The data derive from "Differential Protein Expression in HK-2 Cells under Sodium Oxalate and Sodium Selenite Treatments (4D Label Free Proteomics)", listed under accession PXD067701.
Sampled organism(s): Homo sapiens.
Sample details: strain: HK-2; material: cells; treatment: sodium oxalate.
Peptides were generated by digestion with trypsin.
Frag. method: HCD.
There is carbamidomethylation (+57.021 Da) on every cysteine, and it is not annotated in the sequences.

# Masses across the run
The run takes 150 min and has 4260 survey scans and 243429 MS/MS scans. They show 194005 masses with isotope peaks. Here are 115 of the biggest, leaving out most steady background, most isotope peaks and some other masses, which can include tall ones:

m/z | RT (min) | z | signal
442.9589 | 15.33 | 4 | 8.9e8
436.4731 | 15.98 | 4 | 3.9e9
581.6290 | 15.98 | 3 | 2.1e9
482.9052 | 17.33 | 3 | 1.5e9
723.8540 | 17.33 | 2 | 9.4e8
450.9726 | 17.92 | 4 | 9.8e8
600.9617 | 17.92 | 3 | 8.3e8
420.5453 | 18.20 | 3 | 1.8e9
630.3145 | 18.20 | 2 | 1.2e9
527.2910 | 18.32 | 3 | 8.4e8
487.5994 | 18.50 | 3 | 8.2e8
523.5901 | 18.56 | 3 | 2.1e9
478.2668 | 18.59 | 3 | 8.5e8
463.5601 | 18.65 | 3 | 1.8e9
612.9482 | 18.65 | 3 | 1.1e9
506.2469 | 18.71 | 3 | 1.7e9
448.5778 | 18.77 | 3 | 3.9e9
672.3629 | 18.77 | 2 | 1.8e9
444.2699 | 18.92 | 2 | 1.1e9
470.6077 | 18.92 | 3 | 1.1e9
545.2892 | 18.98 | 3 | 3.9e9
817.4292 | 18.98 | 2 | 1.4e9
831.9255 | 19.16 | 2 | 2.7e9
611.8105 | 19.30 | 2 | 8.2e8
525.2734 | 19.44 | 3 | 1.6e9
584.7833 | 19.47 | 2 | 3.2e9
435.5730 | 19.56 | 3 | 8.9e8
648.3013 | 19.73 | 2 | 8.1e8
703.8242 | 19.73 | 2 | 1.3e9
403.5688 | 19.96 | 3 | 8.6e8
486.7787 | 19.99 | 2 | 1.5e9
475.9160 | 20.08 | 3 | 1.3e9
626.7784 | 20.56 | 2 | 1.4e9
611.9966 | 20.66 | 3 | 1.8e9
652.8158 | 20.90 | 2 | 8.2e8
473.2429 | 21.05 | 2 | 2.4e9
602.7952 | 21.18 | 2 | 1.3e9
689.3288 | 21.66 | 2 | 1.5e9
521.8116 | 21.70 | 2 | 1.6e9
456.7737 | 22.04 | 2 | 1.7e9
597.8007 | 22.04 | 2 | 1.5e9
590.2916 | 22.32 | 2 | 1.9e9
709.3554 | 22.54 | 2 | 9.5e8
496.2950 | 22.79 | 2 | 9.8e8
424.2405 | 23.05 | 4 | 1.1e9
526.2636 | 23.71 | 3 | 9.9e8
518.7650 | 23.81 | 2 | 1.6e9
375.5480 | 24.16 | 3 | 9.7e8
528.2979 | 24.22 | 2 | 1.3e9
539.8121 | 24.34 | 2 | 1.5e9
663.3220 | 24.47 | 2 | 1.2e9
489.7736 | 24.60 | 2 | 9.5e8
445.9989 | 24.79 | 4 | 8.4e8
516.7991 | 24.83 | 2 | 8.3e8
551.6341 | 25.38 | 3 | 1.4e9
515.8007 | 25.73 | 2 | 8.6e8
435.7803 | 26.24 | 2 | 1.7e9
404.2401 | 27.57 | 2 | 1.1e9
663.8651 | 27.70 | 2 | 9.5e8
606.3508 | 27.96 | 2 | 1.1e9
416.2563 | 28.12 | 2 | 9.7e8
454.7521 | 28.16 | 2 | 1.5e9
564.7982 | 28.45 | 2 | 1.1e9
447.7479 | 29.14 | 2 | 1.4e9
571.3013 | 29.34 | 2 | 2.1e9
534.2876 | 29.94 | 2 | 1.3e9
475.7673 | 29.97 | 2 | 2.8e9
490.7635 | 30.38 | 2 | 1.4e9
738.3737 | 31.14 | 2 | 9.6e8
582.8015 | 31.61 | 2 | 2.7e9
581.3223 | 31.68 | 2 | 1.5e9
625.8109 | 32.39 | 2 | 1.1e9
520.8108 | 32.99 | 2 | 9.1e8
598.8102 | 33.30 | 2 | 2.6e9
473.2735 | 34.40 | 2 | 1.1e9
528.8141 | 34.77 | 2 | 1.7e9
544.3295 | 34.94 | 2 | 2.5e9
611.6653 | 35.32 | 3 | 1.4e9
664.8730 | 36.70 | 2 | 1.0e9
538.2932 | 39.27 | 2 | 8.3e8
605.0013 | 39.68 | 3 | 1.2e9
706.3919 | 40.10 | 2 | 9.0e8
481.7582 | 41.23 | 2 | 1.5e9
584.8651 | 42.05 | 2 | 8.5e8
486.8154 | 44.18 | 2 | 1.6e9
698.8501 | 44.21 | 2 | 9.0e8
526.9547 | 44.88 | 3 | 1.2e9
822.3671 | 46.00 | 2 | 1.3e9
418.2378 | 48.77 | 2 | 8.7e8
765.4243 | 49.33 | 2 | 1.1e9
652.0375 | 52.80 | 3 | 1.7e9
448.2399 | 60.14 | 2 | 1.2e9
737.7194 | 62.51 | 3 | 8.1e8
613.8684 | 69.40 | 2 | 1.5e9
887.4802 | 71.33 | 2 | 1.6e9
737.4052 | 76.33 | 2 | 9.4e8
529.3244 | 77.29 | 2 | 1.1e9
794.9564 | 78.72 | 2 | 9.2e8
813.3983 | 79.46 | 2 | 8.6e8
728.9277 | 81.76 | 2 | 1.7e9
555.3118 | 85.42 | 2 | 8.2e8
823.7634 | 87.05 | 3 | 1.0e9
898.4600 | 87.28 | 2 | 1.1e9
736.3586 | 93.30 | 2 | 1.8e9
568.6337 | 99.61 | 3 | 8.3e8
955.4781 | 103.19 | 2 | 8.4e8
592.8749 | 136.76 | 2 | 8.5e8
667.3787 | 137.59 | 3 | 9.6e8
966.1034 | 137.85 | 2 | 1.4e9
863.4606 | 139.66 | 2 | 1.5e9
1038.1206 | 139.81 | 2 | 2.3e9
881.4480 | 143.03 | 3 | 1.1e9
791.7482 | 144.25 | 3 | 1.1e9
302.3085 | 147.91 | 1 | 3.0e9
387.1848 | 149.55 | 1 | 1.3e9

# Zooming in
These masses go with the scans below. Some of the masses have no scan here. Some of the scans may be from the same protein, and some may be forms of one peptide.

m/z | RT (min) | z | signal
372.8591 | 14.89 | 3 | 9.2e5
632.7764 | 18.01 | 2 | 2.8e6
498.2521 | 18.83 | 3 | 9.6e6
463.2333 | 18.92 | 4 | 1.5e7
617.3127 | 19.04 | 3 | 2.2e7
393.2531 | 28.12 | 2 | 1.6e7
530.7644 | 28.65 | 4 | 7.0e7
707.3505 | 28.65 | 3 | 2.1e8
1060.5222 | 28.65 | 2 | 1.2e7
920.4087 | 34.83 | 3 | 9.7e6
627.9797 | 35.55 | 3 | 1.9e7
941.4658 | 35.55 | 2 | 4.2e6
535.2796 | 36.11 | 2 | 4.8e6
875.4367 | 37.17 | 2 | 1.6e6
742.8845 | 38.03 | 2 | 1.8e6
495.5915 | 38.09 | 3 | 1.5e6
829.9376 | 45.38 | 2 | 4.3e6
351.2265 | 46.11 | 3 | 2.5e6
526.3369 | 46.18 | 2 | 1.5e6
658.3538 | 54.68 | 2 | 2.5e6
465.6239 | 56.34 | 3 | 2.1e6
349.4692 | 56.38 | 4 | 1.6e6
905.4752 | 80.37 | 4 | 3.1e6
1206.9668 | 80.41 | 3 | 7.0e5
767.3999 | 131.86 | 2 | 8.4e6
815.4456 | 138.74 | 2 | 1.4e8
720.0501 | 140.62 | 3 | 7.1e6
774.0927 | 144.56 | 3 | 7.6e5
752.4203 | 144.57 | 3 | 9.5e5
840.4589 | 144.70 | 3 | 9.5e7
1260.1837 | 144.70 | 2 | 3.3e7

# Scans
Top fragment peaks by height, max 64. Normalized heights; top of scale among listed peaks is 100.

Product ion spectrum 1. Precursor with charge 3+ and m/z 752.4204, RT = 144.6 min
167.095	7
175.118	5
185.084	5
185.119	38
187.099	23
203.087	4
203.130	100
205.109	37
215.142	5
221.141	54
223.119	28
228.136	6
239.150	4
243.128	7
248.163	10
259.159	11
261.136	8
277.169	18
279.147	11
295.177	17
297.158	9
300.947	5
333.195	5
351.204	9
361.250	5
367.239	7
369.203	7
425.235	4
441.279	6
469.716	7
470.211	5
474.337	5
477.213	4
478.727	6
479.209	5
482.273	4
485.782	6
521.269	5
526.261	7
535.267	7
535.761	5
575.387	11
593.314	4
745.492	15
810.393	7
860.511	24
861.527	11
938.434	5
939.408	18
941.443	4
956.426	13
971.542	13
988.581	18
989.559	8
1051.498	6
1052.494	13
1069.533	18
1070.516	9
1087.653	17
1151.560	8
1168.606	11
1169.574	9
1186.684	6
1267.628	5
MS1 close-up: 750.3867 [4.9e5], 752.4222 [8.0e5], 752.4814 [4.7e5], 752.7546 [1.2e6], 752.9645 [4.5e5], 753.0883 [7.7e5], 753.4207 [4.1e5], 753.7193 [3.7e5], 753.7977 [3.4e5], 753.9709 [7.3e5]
Top candidate: QLN[+0.9840]HFWEIVVQDGITLITK [good]
Identified fragments: 860.511 [y8]; 939.408 [b7-NH3]; 1069.533 [b8]; 988.581 [y9]; 1087.653 [y10]; 745.492 [y7]; 956.426 [b7]; 1052.494 [b8-NH3]; 971.542 [y9-NH3]; 575.387 [y5]; 1168.606 [b9]; 248.163 [y2]; 1151.560 [b9-NH3]; 469.716 [b7-H2O²⁺]; 535.267 [b8²⁺]; 526.261 [b8-H2O²⁺]; 1051.498 [b8-H2O]; 441.279 [EIVV internal]; 485.782 [y9-H2O²⁺]; 478.727 [b7²⁺]; 361.250 [y3]; 938.434 [b7-H2O]; 470.211 [b7-NH3²⁺]; 474.337 [y4]; 477.213 [b4-NH3]

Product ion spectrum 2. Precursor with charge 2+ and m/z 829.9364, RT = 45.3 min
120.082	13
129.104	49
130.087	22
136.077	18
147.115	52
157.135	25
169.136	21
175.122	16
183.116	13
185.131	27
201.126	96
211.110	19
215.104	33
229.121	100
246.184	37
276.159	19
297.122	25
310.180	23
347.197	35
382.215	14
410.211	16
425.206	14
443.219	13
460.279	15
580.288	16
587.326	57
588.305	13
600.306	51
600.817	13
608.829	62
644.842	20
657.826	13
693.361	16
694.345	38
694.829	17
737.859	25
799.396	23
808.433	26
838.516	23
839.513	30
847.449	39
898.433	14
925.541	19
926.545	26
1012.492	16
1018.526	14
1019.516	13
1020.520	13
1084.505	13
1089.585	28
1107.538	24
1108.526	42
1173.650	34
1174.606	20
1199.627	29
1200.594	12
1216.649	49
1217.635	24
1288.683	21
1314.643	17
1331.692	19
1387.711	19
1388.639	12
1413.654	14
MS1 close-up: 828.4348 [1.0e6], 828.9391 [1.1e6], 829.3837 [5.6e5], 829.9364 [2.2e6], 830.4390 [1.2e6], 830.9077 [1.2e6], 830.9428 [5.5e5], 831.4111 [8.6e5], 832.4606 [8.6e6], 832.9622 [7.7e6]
Top candidate: EVVDPTK[+43.0058]CNLLAEK [good]
Identified fragments: 229.121 [b2]; 201.126 [a2]; 608.829 [y10²⁺]; 147.115 [y1]; 1216.649 [y10]; 129.104 [y1-H2O]; 847.449 [y7]; 347.197 [y3]; 215.104 [VD internal]; 1199.627 [y10-NH3]; 185.131 [LA internal]; 157.135 [LA-CO internal]; 310.180 [b3-H2O]; 130.087 [y1-NH3]; 276.159 [y2]; 211.110 [b2-H2O]; 1314.643 [y11-NH3]; 460.279 [y4]; 425.206 [b4-H2O]; 443.219 [b4]; 657.826 [y11-NH3²⁺]

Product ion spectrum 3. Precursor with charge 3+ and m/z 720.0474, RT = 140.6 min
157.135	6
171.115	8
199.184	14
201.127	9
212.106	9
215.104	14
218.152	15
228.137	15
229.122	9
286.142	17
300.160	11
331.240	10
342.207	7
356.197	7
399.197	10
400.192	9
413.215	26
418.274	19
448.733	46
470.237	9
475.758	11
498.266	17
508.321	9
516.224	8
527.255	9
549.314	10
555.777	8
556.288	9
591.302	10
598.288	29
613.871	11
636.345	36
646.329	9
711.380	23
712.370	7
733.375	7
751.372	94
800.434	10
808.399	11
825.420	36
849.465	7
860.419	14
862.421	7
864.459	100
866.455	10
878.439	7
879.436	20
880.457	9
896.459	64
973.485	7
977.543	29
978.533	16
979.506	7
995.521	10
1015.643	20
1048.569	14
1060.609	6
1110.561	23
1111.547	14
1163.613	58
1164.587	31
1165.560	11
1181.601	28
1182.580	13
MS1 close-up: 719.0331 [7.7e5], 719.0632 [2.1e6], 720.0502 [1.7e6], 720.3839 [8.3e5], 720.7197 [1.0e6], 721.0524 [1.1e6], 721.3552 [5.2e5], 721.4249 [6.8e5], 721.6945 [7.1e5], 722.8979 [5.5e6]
Top candidate: APTEAQLNAVDALIDSMSLAK [good] / PATEAQLNAVDALIDSMSLAK [speculative]
The order of two neighbouring residues is in doubt.
Identified fragments for the first candidate: 864.459 [y8]; 751.372 [y7]; 896.459 [b9]; 1163.613 [y11]; 825.420 [b8]; 636.345 [y6]; 1164.587 [b12-NH3]; 977.543 [y9]; 598.288 [b6]; 1181.601 [b12]; 711.380 [b7]; 1110.561 [b11]; 879.436 [b9-NH3]; 418.274 [y4]; 286.142 [AVD internal]; 218.152 [y2]; 228.137 [LN internal]; 1048.569 [y10]; 215.104 [VD internal]; 808.399 [b8-NH3]; 300.160 [DAL internal]; 549.314 [y5]; 331.240 [y3]; 399.197 [b4]; 995.521 [b10]; 470.237 [b5]; 201.127 [y2-NH3]; 527.255 [PTEAQ internal]; 229.122 [ID internal]; 171.115 [AV internal]; 733.375 [y7-H2O]; 356.197 [QLN internal]; 342.207 [LID internal]; 878.439 [b9-H2O]

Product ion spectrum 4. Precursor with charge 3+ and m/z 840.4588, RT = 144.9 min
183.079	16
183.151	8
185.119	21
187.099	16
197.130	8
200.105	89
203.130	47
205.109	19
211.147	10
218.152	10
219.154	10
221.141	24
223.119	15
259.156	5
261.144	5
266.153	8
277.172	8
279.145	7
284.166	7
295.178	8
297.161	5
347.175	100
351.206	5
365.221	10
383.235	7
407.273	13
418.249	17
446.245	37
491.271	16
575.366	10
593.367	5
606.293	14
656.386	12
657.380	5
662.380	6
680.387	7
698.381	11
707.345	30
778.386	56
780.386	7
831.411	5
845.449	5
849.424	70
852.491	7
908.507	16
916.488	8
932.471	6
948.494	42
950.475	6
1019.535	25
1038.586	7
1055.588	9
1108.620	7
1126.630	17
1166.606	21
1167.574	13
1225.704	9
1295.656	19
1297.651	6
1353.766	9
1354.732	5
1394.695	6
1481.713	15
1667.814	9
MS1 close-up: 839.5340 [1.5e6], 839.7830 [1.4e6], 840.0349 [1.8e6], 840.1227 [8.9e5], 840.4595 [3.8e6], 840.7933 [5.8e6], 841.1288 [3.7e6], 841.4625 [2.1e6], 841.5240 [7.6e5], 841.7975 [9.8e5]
Top candidate: AQFVPLPVSVSVEFAVAATDCIAK [firm]
Identified fragments: 347.175 [b3]; 200.105 [b2]; 849.424 [y8]; 778.386 [y7]; 948.494 [y9]; 446.245 [b4]; 707.345 [y6]; 1019.535 [y10]; 1166.606 [y11]; 1295.656 [y12]; 418.249 [a4]; 491.271 [y4]; 183.079 [b2-NH3]; 1481.713 [y14]; 606.293 [y5]; 407.273 [VPLP internal]; 656.386 [b6]; 218.152 [y2]; 211.147 [PL internal]; 1667.814 [y16]; 1353.766 [b13]; 197.130 [VP internal]; 183.151 [PL-CO internal]; 266.153 [PVS-H2O internal]; 284.166 [PVS internal]; 1108.620 [b11-NH3]; 383.235 [PVSV internal]; 1038.586 [b10]; 852.491 [b8]; 932.471 [y18²⁺]; 1394.695 [y13]; 831.411 [y8-H2O]

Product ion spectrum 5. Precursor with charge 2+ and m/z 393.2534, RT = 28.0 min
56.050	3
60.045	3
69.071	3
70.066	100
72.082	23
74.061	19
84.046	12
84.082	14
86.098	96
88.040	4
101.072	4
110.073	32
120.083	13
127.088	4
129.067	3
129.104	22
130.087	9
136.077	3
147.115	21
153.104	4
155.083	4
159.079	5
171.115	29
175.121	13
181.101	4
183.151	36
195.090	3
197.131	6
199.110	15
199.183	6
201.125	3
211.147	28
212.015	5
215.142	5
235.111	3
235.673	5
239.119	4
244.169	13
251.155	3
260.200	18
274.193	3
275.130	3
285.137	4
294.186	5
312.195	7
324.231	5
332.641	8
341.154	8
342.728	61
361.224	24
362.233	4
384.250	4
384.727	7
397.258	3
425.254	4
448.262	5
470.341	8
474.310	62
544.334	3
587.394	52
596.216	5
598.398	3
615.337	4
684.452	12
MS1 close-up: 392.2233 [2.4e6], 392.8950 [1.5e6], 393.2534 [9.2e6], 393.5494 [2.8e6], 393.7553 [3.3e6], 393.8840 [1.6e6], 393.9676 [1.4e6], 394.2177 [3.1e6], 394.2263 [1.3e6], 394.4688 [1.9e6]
Top candidate: TPLLSVR [good]
Identified fragments: 70.066 [imm P]; 86.098 [imm L/I]; 474.310 [y4]; 342.728 [y6²⁺]; 587.394 [y5]; 183.151 [PL-CO internal]; 171.115 [a2]; 211.147 [PL internal]; 361.224 [y3]; 72.082 [imm V]; 74.061 [a1]; 199.110 [b2]; 175.121 [y1]; 684.452 [y6]; 312.195 [b3]; 324.231 [PLL internal]; 294.186 [b3-H2O]; 384.250 [precursor-H2O²⁺]; 181.101 [b2-H2O]; 201.125 [LS internal]; 60.045 [imm S]; 274.193 [y2]

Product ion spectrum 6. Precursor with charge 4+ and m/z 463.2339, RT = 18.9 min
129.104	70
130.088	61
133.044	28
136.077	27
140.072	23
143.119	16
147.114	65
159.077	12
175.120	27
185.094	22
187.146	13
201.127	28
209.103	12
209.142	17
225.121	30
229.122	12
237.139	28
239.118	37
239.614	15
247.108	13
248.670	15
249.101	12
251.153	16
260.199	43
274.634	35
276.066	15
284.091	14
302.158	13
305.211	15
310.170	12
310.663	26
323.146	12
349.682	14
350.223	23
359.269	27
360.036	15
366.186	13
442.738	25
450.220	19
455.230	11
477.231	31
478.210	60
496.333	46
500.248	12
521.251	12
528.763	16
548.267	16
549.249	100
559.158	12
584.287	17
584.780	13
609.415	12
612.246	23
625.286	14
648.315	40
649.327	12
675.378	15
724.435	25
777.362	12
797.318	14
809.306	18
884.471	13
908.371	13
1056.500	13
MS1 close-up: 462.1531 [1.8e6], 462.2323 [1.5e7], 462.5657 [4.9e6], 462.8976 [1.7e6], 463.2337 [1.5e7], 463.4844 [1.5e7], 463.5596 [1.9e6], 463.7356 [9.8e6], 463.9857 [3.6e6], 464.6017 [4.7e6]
Top candidate: QTQHAVEGDCDIHVLK [firm]
Identified fragments: 549.249 [b5-NH3]; 129.104 [y1-H2O]; 147.114 [y1]; 130.088 [y1-NH3]; 478.210 [b4-NH3]; 496.333 [y4]; 260.199 [y2]; 648.315 [b6-NH3]; 239.118 [b4-H2O²⁺]; 274.634 [b5-H2O²⁺]; 477.231 [b4-H2O]; 133.044 [imm C(cam)]; 201.127 [VE-CO internal]; 359.269 [y3]; 724.435 [y6]; 442.738 [y7²⁺]; 612.246 [b11-H2O²⁺]; 350.223 [IHV internal]; 584.287 [y10-H2O²⁺]; 528.763 [y9²⁺]; 251.153 [IH internal]; 548.267 [b5-H2O]; 276.066 [DC internal]; 305.211 [y5²⁺]; 248.670 [y4²⁺]; 1056.500 [y9]; 884.471 [y7]; 584.780 [y10-NH3²⁺]; 500.248 [y8²⁺]; 777.362 [b7-NH3]; 209.103 [HA internal]; 609.415 [y5]; 229.122 [VE internal]

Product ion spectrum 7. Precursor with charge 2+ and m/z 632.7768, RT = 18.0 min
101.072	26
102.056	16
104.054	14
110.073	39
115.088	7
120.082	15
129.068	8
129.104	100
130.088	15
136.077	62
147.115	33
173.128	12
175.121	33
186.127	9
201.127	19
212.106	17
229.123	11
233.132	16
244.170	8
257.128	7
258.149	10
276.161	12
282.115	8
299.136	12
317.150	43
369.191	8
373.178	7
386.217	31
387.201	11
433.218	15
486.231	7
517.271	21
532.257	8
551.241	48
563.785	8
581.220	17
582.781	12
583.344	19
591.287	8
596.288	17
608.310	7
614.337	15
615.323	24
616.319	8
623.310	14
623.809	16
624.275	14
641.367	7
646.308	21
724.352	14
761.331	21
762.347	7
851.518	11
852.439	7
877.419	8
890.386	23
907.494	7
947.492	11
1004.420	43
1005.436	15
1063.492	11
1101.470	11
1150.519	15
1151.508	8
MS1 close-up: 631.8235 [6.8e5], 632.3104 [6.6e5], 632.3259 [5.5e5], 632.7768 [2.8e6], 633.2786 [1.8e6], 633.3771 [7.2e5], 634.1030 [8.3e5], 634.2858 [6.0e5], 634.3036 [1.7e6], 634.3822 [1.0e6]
Top candidate: YPNEDEMPNR [firm]
Identified fragments: 136.077 [imm Y]; 551.241 [y9²⁺]; 1004.420 [y8]; 175.121 [y1]; 386.217 [y3]; 890.386 [y7]; 646.308 [y5]; 761.331 [y6]; 102.056 [imm E]; 233.132 [a2]; 104.054 [imm M]; 1101.470 [y9]; 369.191 [y3-NH3]

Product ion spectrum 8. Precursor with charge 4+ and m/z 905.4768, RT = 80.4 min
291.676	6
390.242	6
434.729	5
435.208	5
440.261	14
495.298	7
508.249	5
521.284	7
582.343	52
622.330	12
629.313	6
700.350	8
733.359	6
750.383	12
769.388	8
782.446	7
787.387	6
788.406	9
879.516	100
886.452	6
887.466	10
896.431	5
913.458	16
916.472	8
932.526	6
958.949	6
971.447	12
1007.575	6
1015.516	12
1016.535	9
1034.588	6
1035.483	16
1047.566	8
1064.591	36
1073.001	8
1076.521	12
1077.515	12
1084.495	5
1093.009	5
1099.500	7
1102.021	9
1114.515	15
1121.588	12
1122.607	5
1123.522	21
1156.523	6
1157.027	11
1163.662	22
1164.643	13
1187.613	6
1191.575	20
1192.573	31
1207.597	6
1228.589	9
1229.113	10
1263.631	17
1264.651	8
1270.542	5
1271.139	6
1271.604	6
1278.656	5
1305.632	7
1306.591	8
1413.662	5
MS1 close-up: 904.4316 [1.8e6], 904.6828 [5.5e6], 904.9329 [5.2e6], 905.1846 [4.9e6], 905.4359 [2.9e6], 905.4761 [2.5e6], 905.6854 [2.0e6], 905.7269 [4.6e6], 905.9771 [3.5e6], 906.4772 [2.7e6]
Top candidate: HTFSGVASVESSSGEAFHVGK[+43.0058]TPIVGQPSIPGGPVR [speculative]
Identified fragments: 879.516 [y9]; 582.343 [y6]; 1064.591 [y11]; 1163.662 [y12]; 1123.522 [b22²⁺]; 1114.515 [b22-H2O²⁺]; 440.261 [y9²⁺]; 1228.589 [b24²⁺]; 1073.001 [b21²⁺]; 1047.566 [y11-NH3]; 700.350 [b7]; 782.446 [y8]; 495.298 [PIVGQ internal]; 629.313 [b6]; 787.387 [b8]; 1034.588 [y20-H2O²⁺]; 291.676 [y6²⁺]; 1007.575 [y10]; 886.452 [b9]; 958.949 [b19²⁺]; 1084.495 [b11-H2O]; 434.729 [b9-H2O²⁺]; 508.249 [b10²⁺]

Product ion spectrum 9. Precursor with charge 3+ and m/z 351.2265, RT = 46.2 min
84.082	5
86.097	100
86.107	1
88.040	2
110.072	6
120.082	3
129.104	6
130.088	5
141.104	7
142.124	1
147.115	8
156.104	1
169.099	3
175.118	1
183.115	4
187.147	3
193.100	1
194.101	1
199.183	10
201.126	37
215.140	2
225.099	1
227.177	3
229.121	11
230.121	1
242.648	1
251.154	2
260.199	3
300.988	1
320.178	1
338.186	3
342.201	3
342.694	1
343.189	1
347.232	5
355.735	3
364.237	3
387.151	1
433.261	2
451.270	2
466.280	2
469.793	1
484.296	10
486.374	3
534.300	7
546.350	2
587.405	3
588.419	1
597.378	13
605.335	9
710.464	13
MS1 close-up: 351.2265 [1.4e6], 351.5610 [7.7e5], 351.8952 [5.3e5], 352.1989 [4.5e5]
Top candidate: LDIIIHSLK [firm]
Identified fragments: 86.097 [imm L/I]; 201.126 [a2]; 597.378 [y5]; 710.464 [y6]; 229.121 [b2]; 484.296 [y4]; 199.183 [II-CO internal]; 147.115 [y1]; 110.072 [imm H]; 129.104 [y1-H2O]; 347.232 [y3]; 130.088 [y1-NH3]; 84.082 [imm K-NH3]; 260.199 [y2]; 227.177 [II internal]; 338.186 [IHS internal]; 342.201 [b3]; 355.735 [y6²⁺]; 364.237 [IIH internal]; 251.154 [IH internal]; 451.270 [IIHS internal]; 466.280 [y4-H2O]; 88.040 [imm D]; 469.793 [y8²⁺]; 242.648 [y4²⁺]; 225.099 [HS internal]

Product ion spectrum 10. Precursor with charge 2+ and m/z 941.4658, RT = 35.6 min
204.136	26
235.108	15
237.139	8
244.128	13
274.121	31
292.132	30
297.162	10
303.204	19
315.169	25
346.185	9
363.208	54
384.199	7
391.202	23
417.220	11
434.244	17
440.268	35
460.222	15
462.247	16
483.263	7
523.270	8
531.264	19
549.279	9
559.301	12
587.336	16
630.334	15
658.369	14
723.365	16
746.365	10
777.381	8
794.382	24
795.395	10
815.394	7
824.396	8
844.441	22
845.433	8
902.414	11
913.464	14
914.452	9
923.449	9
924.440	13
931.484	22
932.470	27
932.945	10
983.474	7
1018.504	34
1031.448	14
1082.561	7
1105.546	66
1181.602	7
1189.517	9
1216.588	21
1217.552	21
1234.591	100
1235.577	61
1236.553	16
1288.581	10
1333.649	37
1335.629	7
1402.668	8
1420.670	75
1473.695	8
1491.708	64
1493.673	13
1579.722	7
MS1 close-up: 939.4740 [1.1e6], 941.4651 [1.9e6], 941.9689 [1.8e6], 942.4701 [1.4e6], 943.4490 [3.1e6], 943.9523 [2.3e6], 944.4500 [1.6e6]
Top candidate: FSGVASVESSSGEAFHVGK [firm]
Identified fragments: 1234.591 [y12]; 1420.670 [y14]; 1105.546 [y11]; 1491.708 [y15]; 363.208 [a4]; 1333.649 [y13]; 440.268 [y4]; 1018.504 [y10]; 274.121 [b3-H2O]; 292.132 [b3]; 932.470 [precursor-H2O²⁺]; 204.136 [y2]; 315.169 [SGVA internal]; 391.202 [b4]; 931.484 [y9]; 844.441 [y8]; 1217.552 [y12-NH3]; 1216.588 [y12-H2O]; 303.204 [y3]; 531.264 [b6-H2O]; 434.244 [a5]; 462.247 [b5]; 587.336 [y5]; 630.334 [b7-H2O]; 235.108 [b2]; 913.464 [y9-H2O]; 658.369 [y6]; 932.945 [precursor-NH3²⁺]; 746.365 [y15²⁺]; 549.279 [b6]; 914.452 [y9-NH3]; 1473.695 [y15-H2O]; 777.381 [b8]; 1402.668 [y14-H2O]; 824.396 [y17²⁺]; 1579.722 [b16]; 815.394 [y17-H2O²⁺]

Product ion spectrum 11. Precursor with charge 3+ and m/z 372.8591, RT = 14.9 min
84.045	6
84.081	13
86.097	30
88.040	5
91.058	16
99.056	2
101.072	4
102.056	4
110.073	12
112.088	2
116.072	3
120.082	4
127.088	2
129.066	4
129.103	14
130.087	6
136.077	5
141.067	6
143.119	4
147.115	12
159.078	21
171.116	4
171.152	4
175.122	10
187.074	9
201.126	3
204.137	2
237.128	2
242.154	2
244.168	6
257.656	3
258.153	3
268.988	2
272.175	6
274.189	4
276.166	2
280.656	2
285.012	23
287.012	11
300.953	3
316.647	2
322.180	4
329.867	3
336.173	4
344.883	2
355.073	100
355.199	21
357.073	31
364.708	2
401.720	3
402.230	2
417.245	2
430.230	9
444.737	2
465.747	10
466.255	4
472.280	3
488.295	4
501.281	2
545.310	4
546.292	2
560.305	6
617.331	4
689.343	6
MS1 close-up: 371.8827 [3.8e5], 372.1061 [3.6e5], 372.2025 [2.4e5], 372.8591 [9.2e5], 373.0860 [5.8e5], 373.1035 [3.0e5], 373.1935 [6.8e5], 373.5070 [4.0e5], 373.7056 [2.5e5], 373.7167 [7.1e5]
Top candidate: DAAGLECKPR [firm]
Identified fragments: 86.097 [imm L/I]; 159.078 [a2]; 84.081 [imm K-NH3]; 465.747 [y8²⁺]; 175.122 [y1]; 430.230 [y7²⁺]; 187.074 [b2]; 689.343 [y5]; 84.045 [imm E-H2O]; 560.305 [y4]; 272.175 [y2]; 88.040 [a1]; 102.056 [imm E]; 336.173 [y5-H2O²⁺]; 401.720 [y6²⁺]; 242.154 [AGL internal]; 280.656 [y4²⁺]; 112.088 [imm R-NH3]

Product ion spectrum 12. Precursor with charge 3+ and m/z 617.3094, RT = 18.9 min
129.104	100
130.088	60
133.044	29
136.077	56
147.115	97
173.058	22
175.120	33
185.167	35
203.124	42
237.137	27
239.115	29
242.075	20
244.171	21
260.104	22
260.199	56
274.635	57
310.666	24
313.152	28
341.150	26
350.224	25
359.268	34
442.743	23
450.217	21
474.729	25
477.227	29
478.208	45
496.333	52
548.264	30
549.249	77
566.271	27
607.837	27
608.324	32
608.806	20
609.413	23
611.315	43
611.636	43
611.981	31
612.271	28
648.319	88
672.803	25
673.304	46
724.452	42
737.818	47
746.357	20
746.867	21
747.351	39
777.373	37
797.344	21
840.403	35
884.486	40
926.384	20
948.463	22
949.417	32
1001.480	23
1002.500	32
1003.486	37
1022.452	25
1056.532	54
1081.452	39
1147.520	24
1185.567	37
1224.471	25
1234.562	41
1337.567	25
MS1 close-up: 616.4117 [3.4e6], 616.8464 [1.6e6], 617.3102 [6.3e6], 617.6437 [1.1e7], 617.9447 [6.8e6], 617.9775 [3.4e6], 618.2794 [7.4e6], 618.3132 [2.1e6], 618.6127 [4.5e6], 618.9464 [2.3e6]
Same neutral mass as scan 6, at another charge and at about the same time. Shared peaks include that scan's y1, y2, y3, y4, y5, y6, y7 and y7²⁺.
Top candidate: QTQHAVEGDCDIHVLK [firm]
Identified fragments: 129.104 [y1-H2O]; 147.115 [y1]; 648.319 [b6-NH3]; 549.249 [b5-NH3]; 130.088 [y1-NH3]; 274.635 [b5-H2O²⁺]; 260.199 [y2]; 1056.532 [y9]; 496.333 [y4]; 737.818 [b13-NH3²⁺]; 478.208 [b4-NH3]; 611.636 [precursor-NH3³⁺]; 724.452 [y6]; 884.486 [y7]; 777.373 [b7-NH3]; 1185.567 [y10]; 359.268 [y3]; 949.417 [b9-NH3]; 548.264 [b5-H2O]; 477.227 [b4-H2O]; 239.115 [b4-H2O²⁺]; 133.044 [imm C(cam)]; 237.137 [HV internal]; 566.271 [b5]; 341.150 [b3-NH3]; 1337.567 [b12-NH3]; 1224.471 [b11-NH3]; 350.224 [IHV internal]; 609.413 [y5]; 442.743 [y7²⁺]; 173.058 [GD internal]; 746.867 [y13²⁺]

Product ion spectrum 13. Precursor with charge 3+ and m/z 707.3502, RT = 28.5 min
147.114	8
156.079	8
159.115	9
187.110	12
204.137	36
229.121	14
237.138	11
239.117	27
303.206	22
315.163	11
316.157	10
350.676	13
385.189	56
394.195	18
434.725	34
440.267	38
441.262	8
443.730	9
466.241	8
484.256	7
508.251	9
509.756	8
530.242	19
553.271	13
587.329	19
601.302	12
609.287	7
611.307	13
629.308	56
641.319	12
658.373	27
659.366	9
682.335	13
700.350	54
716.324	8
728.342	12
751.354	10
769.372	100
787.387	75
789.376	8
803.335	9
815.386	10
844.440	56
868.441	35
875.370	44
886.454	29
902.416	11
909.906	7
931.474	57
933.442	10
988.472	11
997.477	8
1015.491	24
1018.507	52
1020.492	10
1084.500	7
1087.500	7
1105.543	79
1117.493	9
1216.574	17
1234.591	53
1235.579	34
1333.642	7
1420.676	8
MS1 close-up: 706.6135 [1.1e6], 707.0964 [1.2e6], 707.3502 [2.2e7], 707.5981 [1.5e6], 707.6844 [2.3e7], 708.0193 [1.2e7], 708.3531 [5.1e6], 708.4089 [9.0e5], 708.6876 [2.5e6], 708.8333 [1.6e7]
Compared with scan 10, this peptide measures about 238.11 Da heavier. Recurring here: that scan's y6, y8, y9, y10, y11, y12, y13 and y14. Shifted by that mass: that scan's b3 to 530.242 (b5 here), b4 to 629.308 (b6 here), b5 to 700.350 (b7 here), b6 to 787.387 (b8 here), b8 to 1015.491 (b10 here).
Top candidate: HTFSGVASVESSSGEAFHVGK [firm]
Identified fragments: 769.372 [b8-H2O]; 1105.543 [y11]; 787.387 [b8]; 931.474 [y9]; 385.189 [b8-H2O²⁺]; 629.308 [b6]; 844.440 [y8]; 700.350 [b7]; 1234.591 [y12]; 1018.507 [y10]; 440.267 [y4]; 204.137 [y2]; 868.441 [b9-H2O]; 434.725 [b9-H2O²⁺]; 886.454 [b9]; 658.373 [y6]; 239.117 [b2]; 1015.491 [b10]; 303.206 [y3]; 530.242 [b5]; 394.195 [b8²⁺]; 1216.574 [y12-H2O]; 229.121 [VE internal]; 350.676 [b7²⁺]; 682.335 [b7-H2O]; 553.271 [y11²⁺]; 611.307 [b6-H2O]; 187.110 [y2-NH3]; 237.138 [HV internal]; 315.163 [b6²⁺]; 443.730 [b9²⁺]; 508.251 [b10²⁺]; 147.114 [y1]; 997.477 [b10-H2O]; 466.241 [y9²⁺]; 509.756 [y10²⁺]; 1420.676 [y14]; 1333.642 [y13]; 609.287 [y12-NH3²⁺]

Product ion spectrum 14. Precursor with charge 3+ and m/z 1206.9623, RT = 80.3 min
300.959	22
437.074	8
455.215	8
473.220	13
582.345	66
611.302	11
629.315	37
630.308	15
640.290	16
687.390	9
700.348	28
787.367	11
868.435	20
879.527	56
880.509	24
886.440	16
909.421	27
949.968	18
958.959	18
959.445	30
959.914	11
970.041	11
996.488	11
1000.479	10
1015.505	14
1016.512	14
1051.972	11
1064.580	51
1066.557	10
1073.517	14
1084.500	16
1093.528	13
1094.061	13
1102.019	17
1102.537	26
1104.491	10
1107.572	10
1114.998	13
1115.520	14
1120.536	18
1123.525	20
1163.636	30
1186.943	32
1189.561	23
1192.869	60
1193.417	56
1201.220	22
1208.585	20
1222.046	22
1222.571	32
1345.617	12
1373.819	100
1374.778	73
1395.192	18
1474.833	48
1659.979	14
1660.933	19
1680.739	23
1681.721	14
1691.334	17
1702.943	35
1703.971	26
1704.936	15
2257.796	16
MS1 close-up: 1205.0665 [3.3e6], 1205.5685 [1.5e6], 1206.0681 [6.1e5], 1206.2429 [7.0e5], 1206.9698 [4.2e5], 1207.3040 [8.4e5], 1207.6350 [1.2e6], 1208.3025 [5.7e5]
Top candidate: HTFSGVASVESSSGEAFHVGK[+43.0058]TPIVGQPSIPGGPVR [tentative]
Identified fragments: 582.345 [y6]; 1064.580 [y11]; 1474.833 [y15]; 629.315 [b6]; 1702.943 [y17]; 1163.636 [y12]; 700.348 [b7]; 909.421 [b18²⁺]; 1102.537 [b11]; 1680.739 [b17]; 1189.561 [b12]; 868.435 [b9-H2O]; 1123.525 [b22²⁺]; 958.959 [b19²⁺]; 886.440 [b9]; 1084.500 [b11-H2O]; 1114.998 [b22-NH3²⁺]; 473.220 [b4]; 787.367 [b8]; 611.302 [b6-H2O]; 970.041 [y19²⁺]; 687.390 [y14²⁺]

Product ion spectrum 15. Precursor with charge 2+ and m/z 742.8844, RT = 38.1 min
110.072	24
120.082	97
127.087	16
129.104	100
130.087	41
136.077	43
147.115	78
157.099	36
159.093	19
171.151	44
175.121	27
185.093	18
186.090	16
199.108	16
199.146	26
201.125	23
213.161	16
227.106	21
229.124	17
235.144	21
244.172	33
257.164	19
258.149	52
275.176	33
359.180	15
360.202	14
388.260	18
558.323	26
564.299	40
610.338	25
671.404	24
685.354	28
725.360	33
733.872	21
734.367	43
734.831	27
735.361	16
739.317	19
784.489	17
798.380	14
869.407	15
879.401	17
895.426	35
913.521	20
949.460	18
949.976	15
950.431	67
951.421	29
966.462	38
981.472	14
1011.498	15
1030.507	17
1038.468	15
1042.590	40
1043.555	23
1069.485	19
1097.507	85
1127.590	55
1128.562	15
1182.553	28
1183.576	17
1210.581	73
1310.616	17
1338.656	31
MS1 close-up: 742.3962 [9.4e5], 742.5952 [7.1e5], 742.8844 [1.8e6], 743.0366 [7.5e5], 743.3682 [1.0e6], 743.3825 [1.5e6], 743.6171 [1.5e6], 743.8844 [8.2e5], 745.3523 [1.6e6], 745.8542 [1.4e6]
Top candidate: DSIRDEYAFLQK [firm]
Identified fragments: 129.104 [y1-H2O]; 120.082 [imm F]; 1097.507 [b9]; 147.115 [y1]; 1210.581 [b10]; 950.431 [b8]; 258.149 [y2-NH3]; 136.077 [imm Y]; 734.367 [precursor-NH3²⁺]; 130.087 [y1-NH3]; 275.176 [y2]; 1338.656 [b11]; 685.354 [y11²⁺]; 733.872 [precursor-H2O²⁺]; 257.164 [y2-H2O]; 388.260 [y3]; 879.401 [b7]

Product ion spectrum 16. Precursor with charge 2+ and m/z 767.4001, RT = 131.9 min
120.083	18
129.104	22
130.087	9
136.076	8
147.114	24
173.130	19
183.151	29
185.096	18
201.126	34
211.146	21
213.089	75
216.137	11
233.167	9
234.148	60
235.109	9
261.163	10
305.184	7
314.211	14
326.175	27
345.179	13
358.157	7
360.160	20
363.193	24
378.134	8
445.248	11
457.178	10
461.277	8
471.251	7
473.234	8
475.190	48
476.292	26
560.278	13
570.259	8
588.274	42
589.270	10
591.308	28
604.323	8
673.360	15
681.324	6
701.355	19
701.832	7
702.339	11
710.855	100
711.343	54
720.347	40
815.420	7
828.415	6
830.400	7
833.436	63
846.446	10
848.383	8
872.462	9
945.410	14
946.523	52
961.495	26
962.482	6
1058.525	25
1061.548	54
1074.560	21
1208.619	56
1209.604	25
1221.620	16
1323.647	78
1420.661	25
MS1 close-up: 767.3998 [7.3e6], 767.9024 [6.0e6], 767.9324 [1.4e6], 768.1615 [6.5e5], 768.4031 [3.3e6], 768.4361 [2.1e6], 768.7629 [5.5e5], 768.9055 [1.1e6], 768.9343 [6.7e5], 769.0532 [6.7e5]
Top candidate: LPDFDLLEDIESK [firm]
Identified fragments: 710.855 [y12²⁺]; 1323.647 [y11]; 213.089 [PD internal]; 833.436 [y7]; 234.148 [y2]; 1208.619 [y10]; 1061.548 [y9]; 946.523 [y8]; 475.190 [PDFD internal]; 588.274 [b5]; 720.347 [y6]; 183.151 [a2]; 591.308 [y5]; 326.175 [b3]; 1058.525 [b9]; 147.114 [y1]; 363.193 [y3]; 129.104 [y1-H2O]; 211.146 [b2]; 360.160 [PDF internal]; 701.355 [b6]; 120.083 [imm F]; 185.096 [PD-CO internal]; 673.360 [a6]; 560.278 [a5]; 345.179 [y3-H2O]; 702.339 [y6-H2O]; 216.137 [y2-H2O]; 130.087 [y1-NH3]; 570.259 [b5-H2O]; 378.134 [DFD internal]; 815.420 [y7-H2O]; 471.251 [DLLE internal]

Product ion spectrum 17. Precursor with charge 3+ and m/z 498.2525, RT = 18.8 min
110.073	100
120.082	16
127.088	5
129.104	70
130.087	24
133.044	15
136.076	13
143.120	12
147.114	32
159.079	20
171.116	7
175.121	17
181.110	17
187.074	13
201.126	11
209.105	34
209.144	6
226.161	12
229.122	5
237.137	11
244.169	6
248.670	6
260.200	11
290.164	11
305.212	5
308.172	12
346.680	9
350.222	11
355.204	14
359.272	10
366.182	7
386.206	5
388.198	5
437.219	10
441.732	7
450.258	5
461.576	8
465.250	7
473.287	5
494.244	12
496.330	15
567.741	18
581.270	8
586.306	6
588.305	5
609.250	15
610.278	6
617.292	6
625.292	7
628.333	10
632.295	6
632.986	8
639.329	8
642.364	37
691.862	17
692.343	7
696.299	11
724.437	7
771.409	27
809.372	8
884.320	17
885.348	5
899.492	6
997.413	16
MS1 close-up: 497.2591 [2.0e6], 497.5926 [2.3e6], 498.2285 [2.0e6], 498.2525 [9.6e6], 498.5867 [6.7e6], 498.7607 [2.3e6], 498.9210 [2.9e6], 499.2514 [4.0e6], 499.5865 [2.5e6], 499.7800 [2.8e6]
Against scan 12, the neutral mass is about 357.17 Da lighter. The peaks in common include that scan's y1, y2, y3, y4 and y6. Moved by the same mass: that scan's b5 to 209.105 (b2 here).
Top candidate: HAVEGDCDIHVLK [firm]
Identified fragments: 110.073 [imm H]; 129.104 [y1-H2O]; 209.105 [b2]; 147.114 [y1]; 130.087 [y1-NH3]; 159.079 [EG-CO internal]; 567.741 [b10²⁺]; 884.320 [b8]; 181.110 [a2]; 997.413 [b9]; 496.330 [y4]; 133.044 [imm C(cam)]; 187.074 [EG internal]; 308.172 [b3]; 494.244 [b5]; 143.120 [AV-CO internal]; 260.200 [y2]; 237.137 [HV internal]; 201.126 [VE-CO internal]; 350.222 [IHV internal]; 290.164 [b3-H2O]; 437.219 [b4]; 359.272 [y3]; 724.437 [y6]; 171.116 [AV internal]; 465.250 [DIHV internal]; 366.182 [DIH internal]; 248.670 [y4²⁺]; 229.122 [VE internal]; 305.212 [y5²⁺]

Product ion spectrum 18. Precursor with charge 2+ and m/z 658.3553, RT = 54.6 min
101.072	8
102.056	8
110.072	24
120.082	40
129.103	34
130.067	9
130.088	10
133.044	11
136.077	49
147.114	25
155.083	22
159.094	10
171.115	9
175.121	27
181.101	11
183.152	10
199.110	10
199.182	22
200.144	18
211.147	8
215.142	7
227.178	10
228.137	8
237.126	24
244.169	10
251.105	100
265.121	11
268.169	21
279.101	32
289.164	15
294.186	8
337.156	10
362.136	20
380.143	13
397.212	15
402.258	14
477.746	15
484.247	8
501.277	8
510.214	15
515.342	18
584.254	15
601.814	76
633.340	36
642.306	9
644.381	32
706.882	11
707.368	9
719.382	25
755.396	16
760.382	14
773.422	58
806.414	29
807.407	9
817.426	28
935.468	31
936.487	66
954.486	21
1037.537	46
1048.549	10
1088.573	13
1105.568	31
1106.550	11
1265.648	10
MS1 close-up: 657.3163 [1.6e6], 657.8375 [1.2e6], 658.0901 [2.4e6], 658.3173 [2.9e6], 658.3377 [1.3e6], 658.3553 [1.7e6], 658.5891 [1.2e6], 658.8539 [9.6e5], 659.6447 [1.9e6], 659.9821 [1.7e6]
Top candidate: IPGIESPFEQAK [firm]
Identified fragments: 601.814 [y11²⁺]; 120.082 [imm F]; 129.103 [y1-H2O]; 935.468 [y8]; 1105.568 [y10]; 806.414 [y7]; 719.382 [y6]; 147.114 [y1]; 268.169 [b3]; 200.144 [y2-H2O]; 397.212 [PGIE internal]; 183.152 [a2]; 1048.549 [y9]; 130.088 [y1-NH3]; 102.056 [imm E]; 101.072 [imm Q]; 484.247 [PGIES internal]; 211.147 [b2]

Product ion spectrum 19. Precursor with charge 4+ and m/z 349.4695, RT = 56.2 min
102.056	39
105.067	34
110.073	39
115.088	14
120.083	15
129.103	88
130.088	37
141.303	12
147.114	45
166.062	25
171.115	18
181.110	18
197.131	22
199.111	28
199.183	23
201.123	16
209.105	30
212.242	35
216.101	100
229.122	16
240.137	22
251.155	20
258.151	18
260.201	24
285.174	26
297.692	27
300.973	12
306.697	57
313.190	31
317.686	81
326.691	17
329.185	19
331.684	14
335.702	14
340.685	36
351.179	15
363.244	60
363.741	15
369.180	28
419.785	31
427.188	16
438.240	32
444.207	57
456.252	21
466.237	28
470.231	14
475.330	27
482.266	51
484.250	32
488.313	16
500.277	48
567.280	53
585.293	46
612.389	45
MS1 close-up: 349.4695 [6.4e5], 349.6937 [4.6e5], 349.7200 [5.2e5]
Top candidate: SQLDIIIHSLKK [firm]
Identified fragments: 216.101 [b2]; 129.103 [y1-H2O]; 363.244 [y6²⁺]; 444.207 [b4]; 306.697 [y5²⁺]; 147.114 [y1]; 612.389 [y5]; 110.073 [imm H]; 130.088 [y1-NH3]; 419.785 [y7²⁺]; 475.330 [y4]; 297.692 [y5-H2O²⁺]; 329.185 [b3]; 427.188 [b4-NH3]

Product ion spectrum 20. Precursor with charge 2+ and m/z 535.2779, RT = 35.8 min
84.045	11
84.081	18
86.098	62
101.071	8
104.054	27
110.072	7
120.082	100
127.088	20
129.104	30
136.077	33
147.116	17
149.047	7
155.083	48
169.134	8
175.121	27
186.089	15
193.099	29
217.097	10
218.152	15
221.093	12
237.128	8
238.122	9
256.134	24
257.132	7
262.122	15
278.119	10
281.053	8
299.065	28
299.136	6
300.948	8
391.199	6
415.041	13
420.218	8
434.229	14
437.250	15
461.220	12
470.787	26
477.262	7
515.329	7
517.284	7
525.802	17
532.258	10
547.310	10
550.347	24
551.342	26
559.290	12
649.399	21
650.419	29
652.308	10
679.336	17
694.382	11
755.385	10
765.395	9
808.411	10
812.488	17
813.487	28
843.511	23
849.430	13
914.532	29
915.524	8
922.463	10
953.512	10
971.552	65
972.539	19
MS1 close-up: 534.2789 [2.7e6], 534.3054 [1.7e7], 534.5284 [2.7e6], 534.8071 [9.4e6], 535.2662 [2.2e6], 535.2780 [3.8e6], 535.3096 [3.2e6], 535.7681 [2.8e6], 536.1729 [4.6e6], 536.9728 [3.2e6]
Top candidate: FNNFLTDAK [good]
Identified fragments: 120.082 [imm F]; 86.098 [imm L/I]; 129.104 [y1-H2O]; 84.081 [imm K-NH3]; 147.116 [y1]; 262.122 [b2]; 218.152 [y2]; 434.229 [y4]; 694.382 [y6]; 808.411 [y7]; 922.463 [y8]; 547.310 [y5]

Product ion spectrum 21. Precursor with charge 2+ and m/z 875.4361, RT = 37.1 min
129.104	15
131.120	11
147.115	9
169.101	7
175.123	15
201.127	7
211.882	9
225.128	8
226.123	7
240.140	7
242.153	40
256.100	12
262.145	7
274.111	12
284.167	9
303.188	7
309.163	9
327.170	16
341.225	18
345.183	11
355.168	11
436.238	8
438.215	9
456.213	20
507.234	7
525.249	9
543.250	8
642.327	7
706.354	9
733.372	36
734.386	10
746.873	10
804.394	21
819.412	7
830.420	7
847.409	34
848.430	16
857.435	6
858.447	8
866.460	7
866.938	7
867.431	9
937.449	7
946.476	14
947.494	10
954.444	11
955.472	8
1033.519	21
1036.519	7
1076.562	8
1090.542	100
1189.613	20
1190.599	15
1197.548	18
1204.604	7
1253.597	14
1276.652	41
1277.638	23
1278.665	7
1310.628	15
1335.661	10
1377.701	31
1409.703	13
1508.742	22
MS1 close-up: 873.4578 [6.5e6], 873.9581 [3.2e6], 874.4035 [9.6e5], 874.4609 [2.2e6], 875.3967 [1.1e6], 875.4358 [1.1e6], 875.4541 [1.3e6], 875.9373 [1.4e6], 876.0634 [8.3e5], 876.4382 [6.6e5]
Top candidate: EGSVTSVGSVNPAENFR [firm]
Identified fragments: 1090.542 [y10]; 1276.652 [y12]; 733.372 [y6]; 847.409 [y7]; 1377.701 [y13]; 804.394 [b9]; 1033.519 [y9]; 1189.613 [y11]; 456.213 [b5-H2O]; 175.123 [y1]; 946.476 [y8]; 274.111 [b3]; 256.100 [b3-H2O]; 355.168 [b4-H2O]; 345.183 [GSVT internal]; 436.238 [y3]; 543.250 [b6-H2O]; 642.327 [b7-H2O]; 866.938 [precursor-NH3²⁺]

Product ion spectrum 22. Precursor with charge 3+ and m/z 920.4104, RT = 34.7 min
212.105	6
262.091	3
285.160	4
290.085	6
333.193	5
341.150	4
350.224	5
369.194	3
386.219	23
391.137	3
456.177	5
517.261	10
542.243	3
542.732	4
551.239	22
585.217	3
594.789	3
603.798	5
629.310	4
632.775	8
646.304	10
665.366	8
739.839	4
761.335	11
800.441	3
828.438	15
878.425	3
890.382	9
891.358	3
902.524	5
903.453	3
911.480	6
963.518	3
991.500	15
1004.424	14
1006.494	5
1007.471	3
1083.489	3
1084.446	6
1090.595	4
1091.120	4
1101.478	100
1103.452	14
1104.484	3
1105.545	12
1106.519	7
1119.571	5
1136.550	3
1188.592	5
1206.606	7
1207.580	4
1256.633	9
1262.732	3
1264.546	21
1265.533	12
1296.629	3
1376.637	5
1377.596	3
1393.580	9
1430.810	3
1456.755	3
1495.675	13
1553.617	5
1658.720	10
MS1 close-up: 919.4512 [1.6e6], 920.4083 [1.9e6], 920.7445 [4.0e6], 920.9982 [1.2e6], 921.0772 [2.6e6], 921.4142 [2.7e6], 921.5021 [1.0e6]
Relative to scan 7, this peptide measures about 1494.67 Da heavier. Shared peaks include scan 7's y3, y5, y6, y7, y8, y9 and y9²⁺.
Top candidate: IVHSLDYYNTCEYPNEDEMPNR [firm]
Identified fragments: 1101.478 [y9]; 386.219 [y3]; 551.239 [y9²⁺]; 1264.546 [y10]; 828.438 [b7]; 991.500 [b8]; 1004.424 [y8]; 1495.675 [b12]; 1105.545 [b9]; 1265.533 [y20-NH3²⁺]; 761.335 [y6]; 646.304 [y5]; 517.261 [y4]; 1658.720 [b13]; 1393.580 [y11]; 890.382 [y7]; 665.366 [b6]; 632.775 [y10²⁺]; 1206.606 [b10]; 212.105 [PN internal]; 290.085 [CE internal]; 1084.446 [y9-NH3]; 603.798 [b10²⁺]; 350.224 [b3]; 1188.592 [b10-H2O]; 333.193 [b6²⁺]; 1553.617 [y12]; 456.177 [PNED internal]; 341.150 [PNE internal]; 542.732 [y9-NH3²⁺]; 800.441 [a7]; 369.194 [y3-NH3]; 594.789 [b10-H2O²⁺]; 542.243 [y9-H2O²⁺]; 262.091 [TC internal]

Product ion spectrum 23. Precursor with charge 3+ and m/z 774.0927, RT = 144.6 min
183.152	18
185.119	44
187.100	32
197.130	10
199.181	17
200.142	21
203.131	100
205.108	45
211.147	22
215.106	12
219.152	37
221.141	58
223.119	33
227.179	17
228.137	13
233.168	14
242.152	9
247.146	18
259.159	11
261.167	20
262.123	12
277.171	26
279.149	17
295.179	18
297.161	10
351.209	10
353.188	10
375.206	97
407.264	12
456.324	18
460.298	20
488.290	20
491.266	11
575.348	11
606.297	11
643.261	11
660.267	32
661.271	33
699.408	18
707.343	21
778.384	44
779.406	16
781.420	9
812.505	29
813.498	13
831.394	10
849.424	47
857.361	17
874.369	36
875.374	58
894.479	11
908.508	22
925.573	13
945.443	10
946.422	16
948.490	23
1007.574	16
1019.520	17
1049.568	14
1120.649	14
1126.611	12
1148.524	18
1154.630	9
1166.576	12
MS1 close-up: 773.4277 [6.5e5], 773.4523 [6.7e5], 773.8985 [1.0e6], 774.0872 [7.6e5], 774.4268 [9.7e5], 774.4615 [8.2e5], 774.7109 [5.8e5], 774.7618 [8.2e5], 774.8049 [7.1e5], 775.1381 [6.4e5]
Relative to scan 4, the neutral mass is about 199.10 Da lighter. Recurring here: scan 4's y4, y5, y6, y7, y8, y9 and y10. Moved by the same mass: scan 4's b4 to 247.146 (b2 here).
Top candidate: FVPLPVSVSVEFAVAATDCIAK [good]
Identified fragments: 849.424 [y8]; 778.384 [y7]; 219.152 [a2]; 948.490 [y9]; 200.142 [y2-H2O]; 707.343 [y6]; 247.146 [b2]; 1019.520 [y10]; 1166.576 [y11]; 606.297 [y5]; 491.266 [y4]; 831.394 [y8-H2O]; 242.152 [AVA internal]

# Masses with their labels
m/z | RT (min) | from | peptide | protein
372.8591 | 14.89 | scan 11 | DAAGLECKPR | SRRT
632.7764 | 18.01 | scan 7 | YPNEDEMPNR | SRRT
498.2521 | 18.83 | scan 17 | HAVEGDCDIHVLK | AHSG of Bos taurus, a contaminant
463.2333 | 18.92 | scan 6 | QTQHAVEGDCDIHVLK | AHSG of Bos taurus, a contaminant
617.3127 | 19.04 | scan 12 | QTQHAVEGDCDIHVLK | AHSG of Bos taurus, a contaminant
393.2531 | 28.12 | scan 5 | TPLLSVR | SRRT
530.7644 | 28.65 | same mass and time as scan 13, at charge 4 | HTFSGVASVESSSGEAFHVGK | AHSG of Bos taurus, a contaminant
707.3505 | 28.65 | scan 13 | HTFSGVASVESSSGEAFHVGK | AHSG of Bos taurus, a contaminant
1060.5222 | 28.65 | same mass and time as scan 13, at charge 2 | HTFSGVASVESSSGEAFHVGK | AHSG of Bos taurus, a contaminant
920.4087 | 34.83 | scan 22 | IVHSLDYYNTCEYPNEDEMPNR | SRRT
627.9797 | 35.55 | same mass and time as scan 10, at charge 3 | FSGVASVESSSGEAFHVGK | AHSG of Bos taurus, a contaminant
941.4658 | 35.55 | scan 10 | FSGVASVESSSGEAFHVGK | AHSG of Bos taurus, a contaminant
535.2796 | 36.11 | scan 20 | FNNFLTDAK | SRRT
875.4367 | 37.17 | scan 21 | EGSVTSVGSVNPAENFR | XRCC5
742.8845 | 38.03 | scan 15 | DSIRDEYAFLQK | DNM1L
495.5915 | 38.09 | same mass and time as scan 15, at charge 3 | DSIRDEYAFLQK | DNM1L
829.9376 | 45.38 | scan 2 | EVVDPTK[+43.0058]CNLLAEK | AHSG of Bos taurus, a contaminant
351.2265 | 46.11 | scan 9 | LDIIIHSLK | XRCC5
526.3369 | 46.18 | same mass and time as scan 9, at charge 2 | LDIIIHSLK | XRCC5
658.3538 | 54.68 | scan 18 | IPGIESPFEQAK | XRCC5
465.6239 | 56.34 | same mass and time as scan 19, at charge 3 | SQLDIIIHSLKK | XRCC5
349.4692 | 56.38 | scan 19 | SQLDIIIHSLKK | XRCC5
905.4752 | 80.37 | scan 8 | HTFSGVASVESSSGEAFHVGK[+43.0058]TPIVGQPSIPGGPVR (only a guess) | AHSG of Bos taurus, a contaminant, if the peptide is right
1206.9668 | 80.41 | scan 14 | HTFSGVASVESSSGEAFHVGK[+43.0058]TPIVGQPSIPGGPVR (only a guess) | AHSG of Bos taurus, a contaminant, if the peptide is right
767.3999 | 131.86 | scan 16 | LPDFDLLEDIESK | XRCC5
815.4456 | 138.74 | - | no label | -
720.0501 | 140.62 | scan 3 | APTEAQLNAVDALIDSMSLAK | XRCC5
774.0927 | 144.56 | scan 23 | FVPLPVSVSVEFAVAATDCIAK | AHSG of Bos taurus, a contaminant
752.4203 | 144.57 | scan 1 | QLN[+0.9840]HFWEIVVQDGITLITK | XRCC5
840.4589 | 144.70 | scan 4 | AQFVPLPVSVSVEFAVAATDCIAK | AHSG of Bos taurus, a contaminant
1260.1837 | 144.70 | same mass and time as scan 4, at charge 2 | AQFVPLPVSVSVEFAVAATDCIAK | AHSG of Bos taurus, a contaminant

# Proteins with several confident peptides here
- Scans 1, 3, 9, 16, 18, 19 and 21: 7 peptides of X-ray repair cross-complementing protein 5 (XRCC5, P13010). These scans cover residues 24-35, 85-97, 145-156, 445-465, 583-599 and 670-688 of its 732 residues.
- Scans 2, 4, 6, 10, 12, 13, 17 and 23: 7 peptides of Alpha-2-HS-glycoprotein (AHSG, P12763, Bos taurus), a common contaminant. These scans cover residues 105-120, 188-225 and 313-333 of its 359 residues. Scans 8 and 14 may belong here too.
- Scans 5, 7, 11, 20 and 22: 5 peptides of Serrate RNA effector molecule homolog (SRRT, Q9BXP5). These scans cover residues 406-415, 618-639, 671-677 and 750-758 of its 876 residues.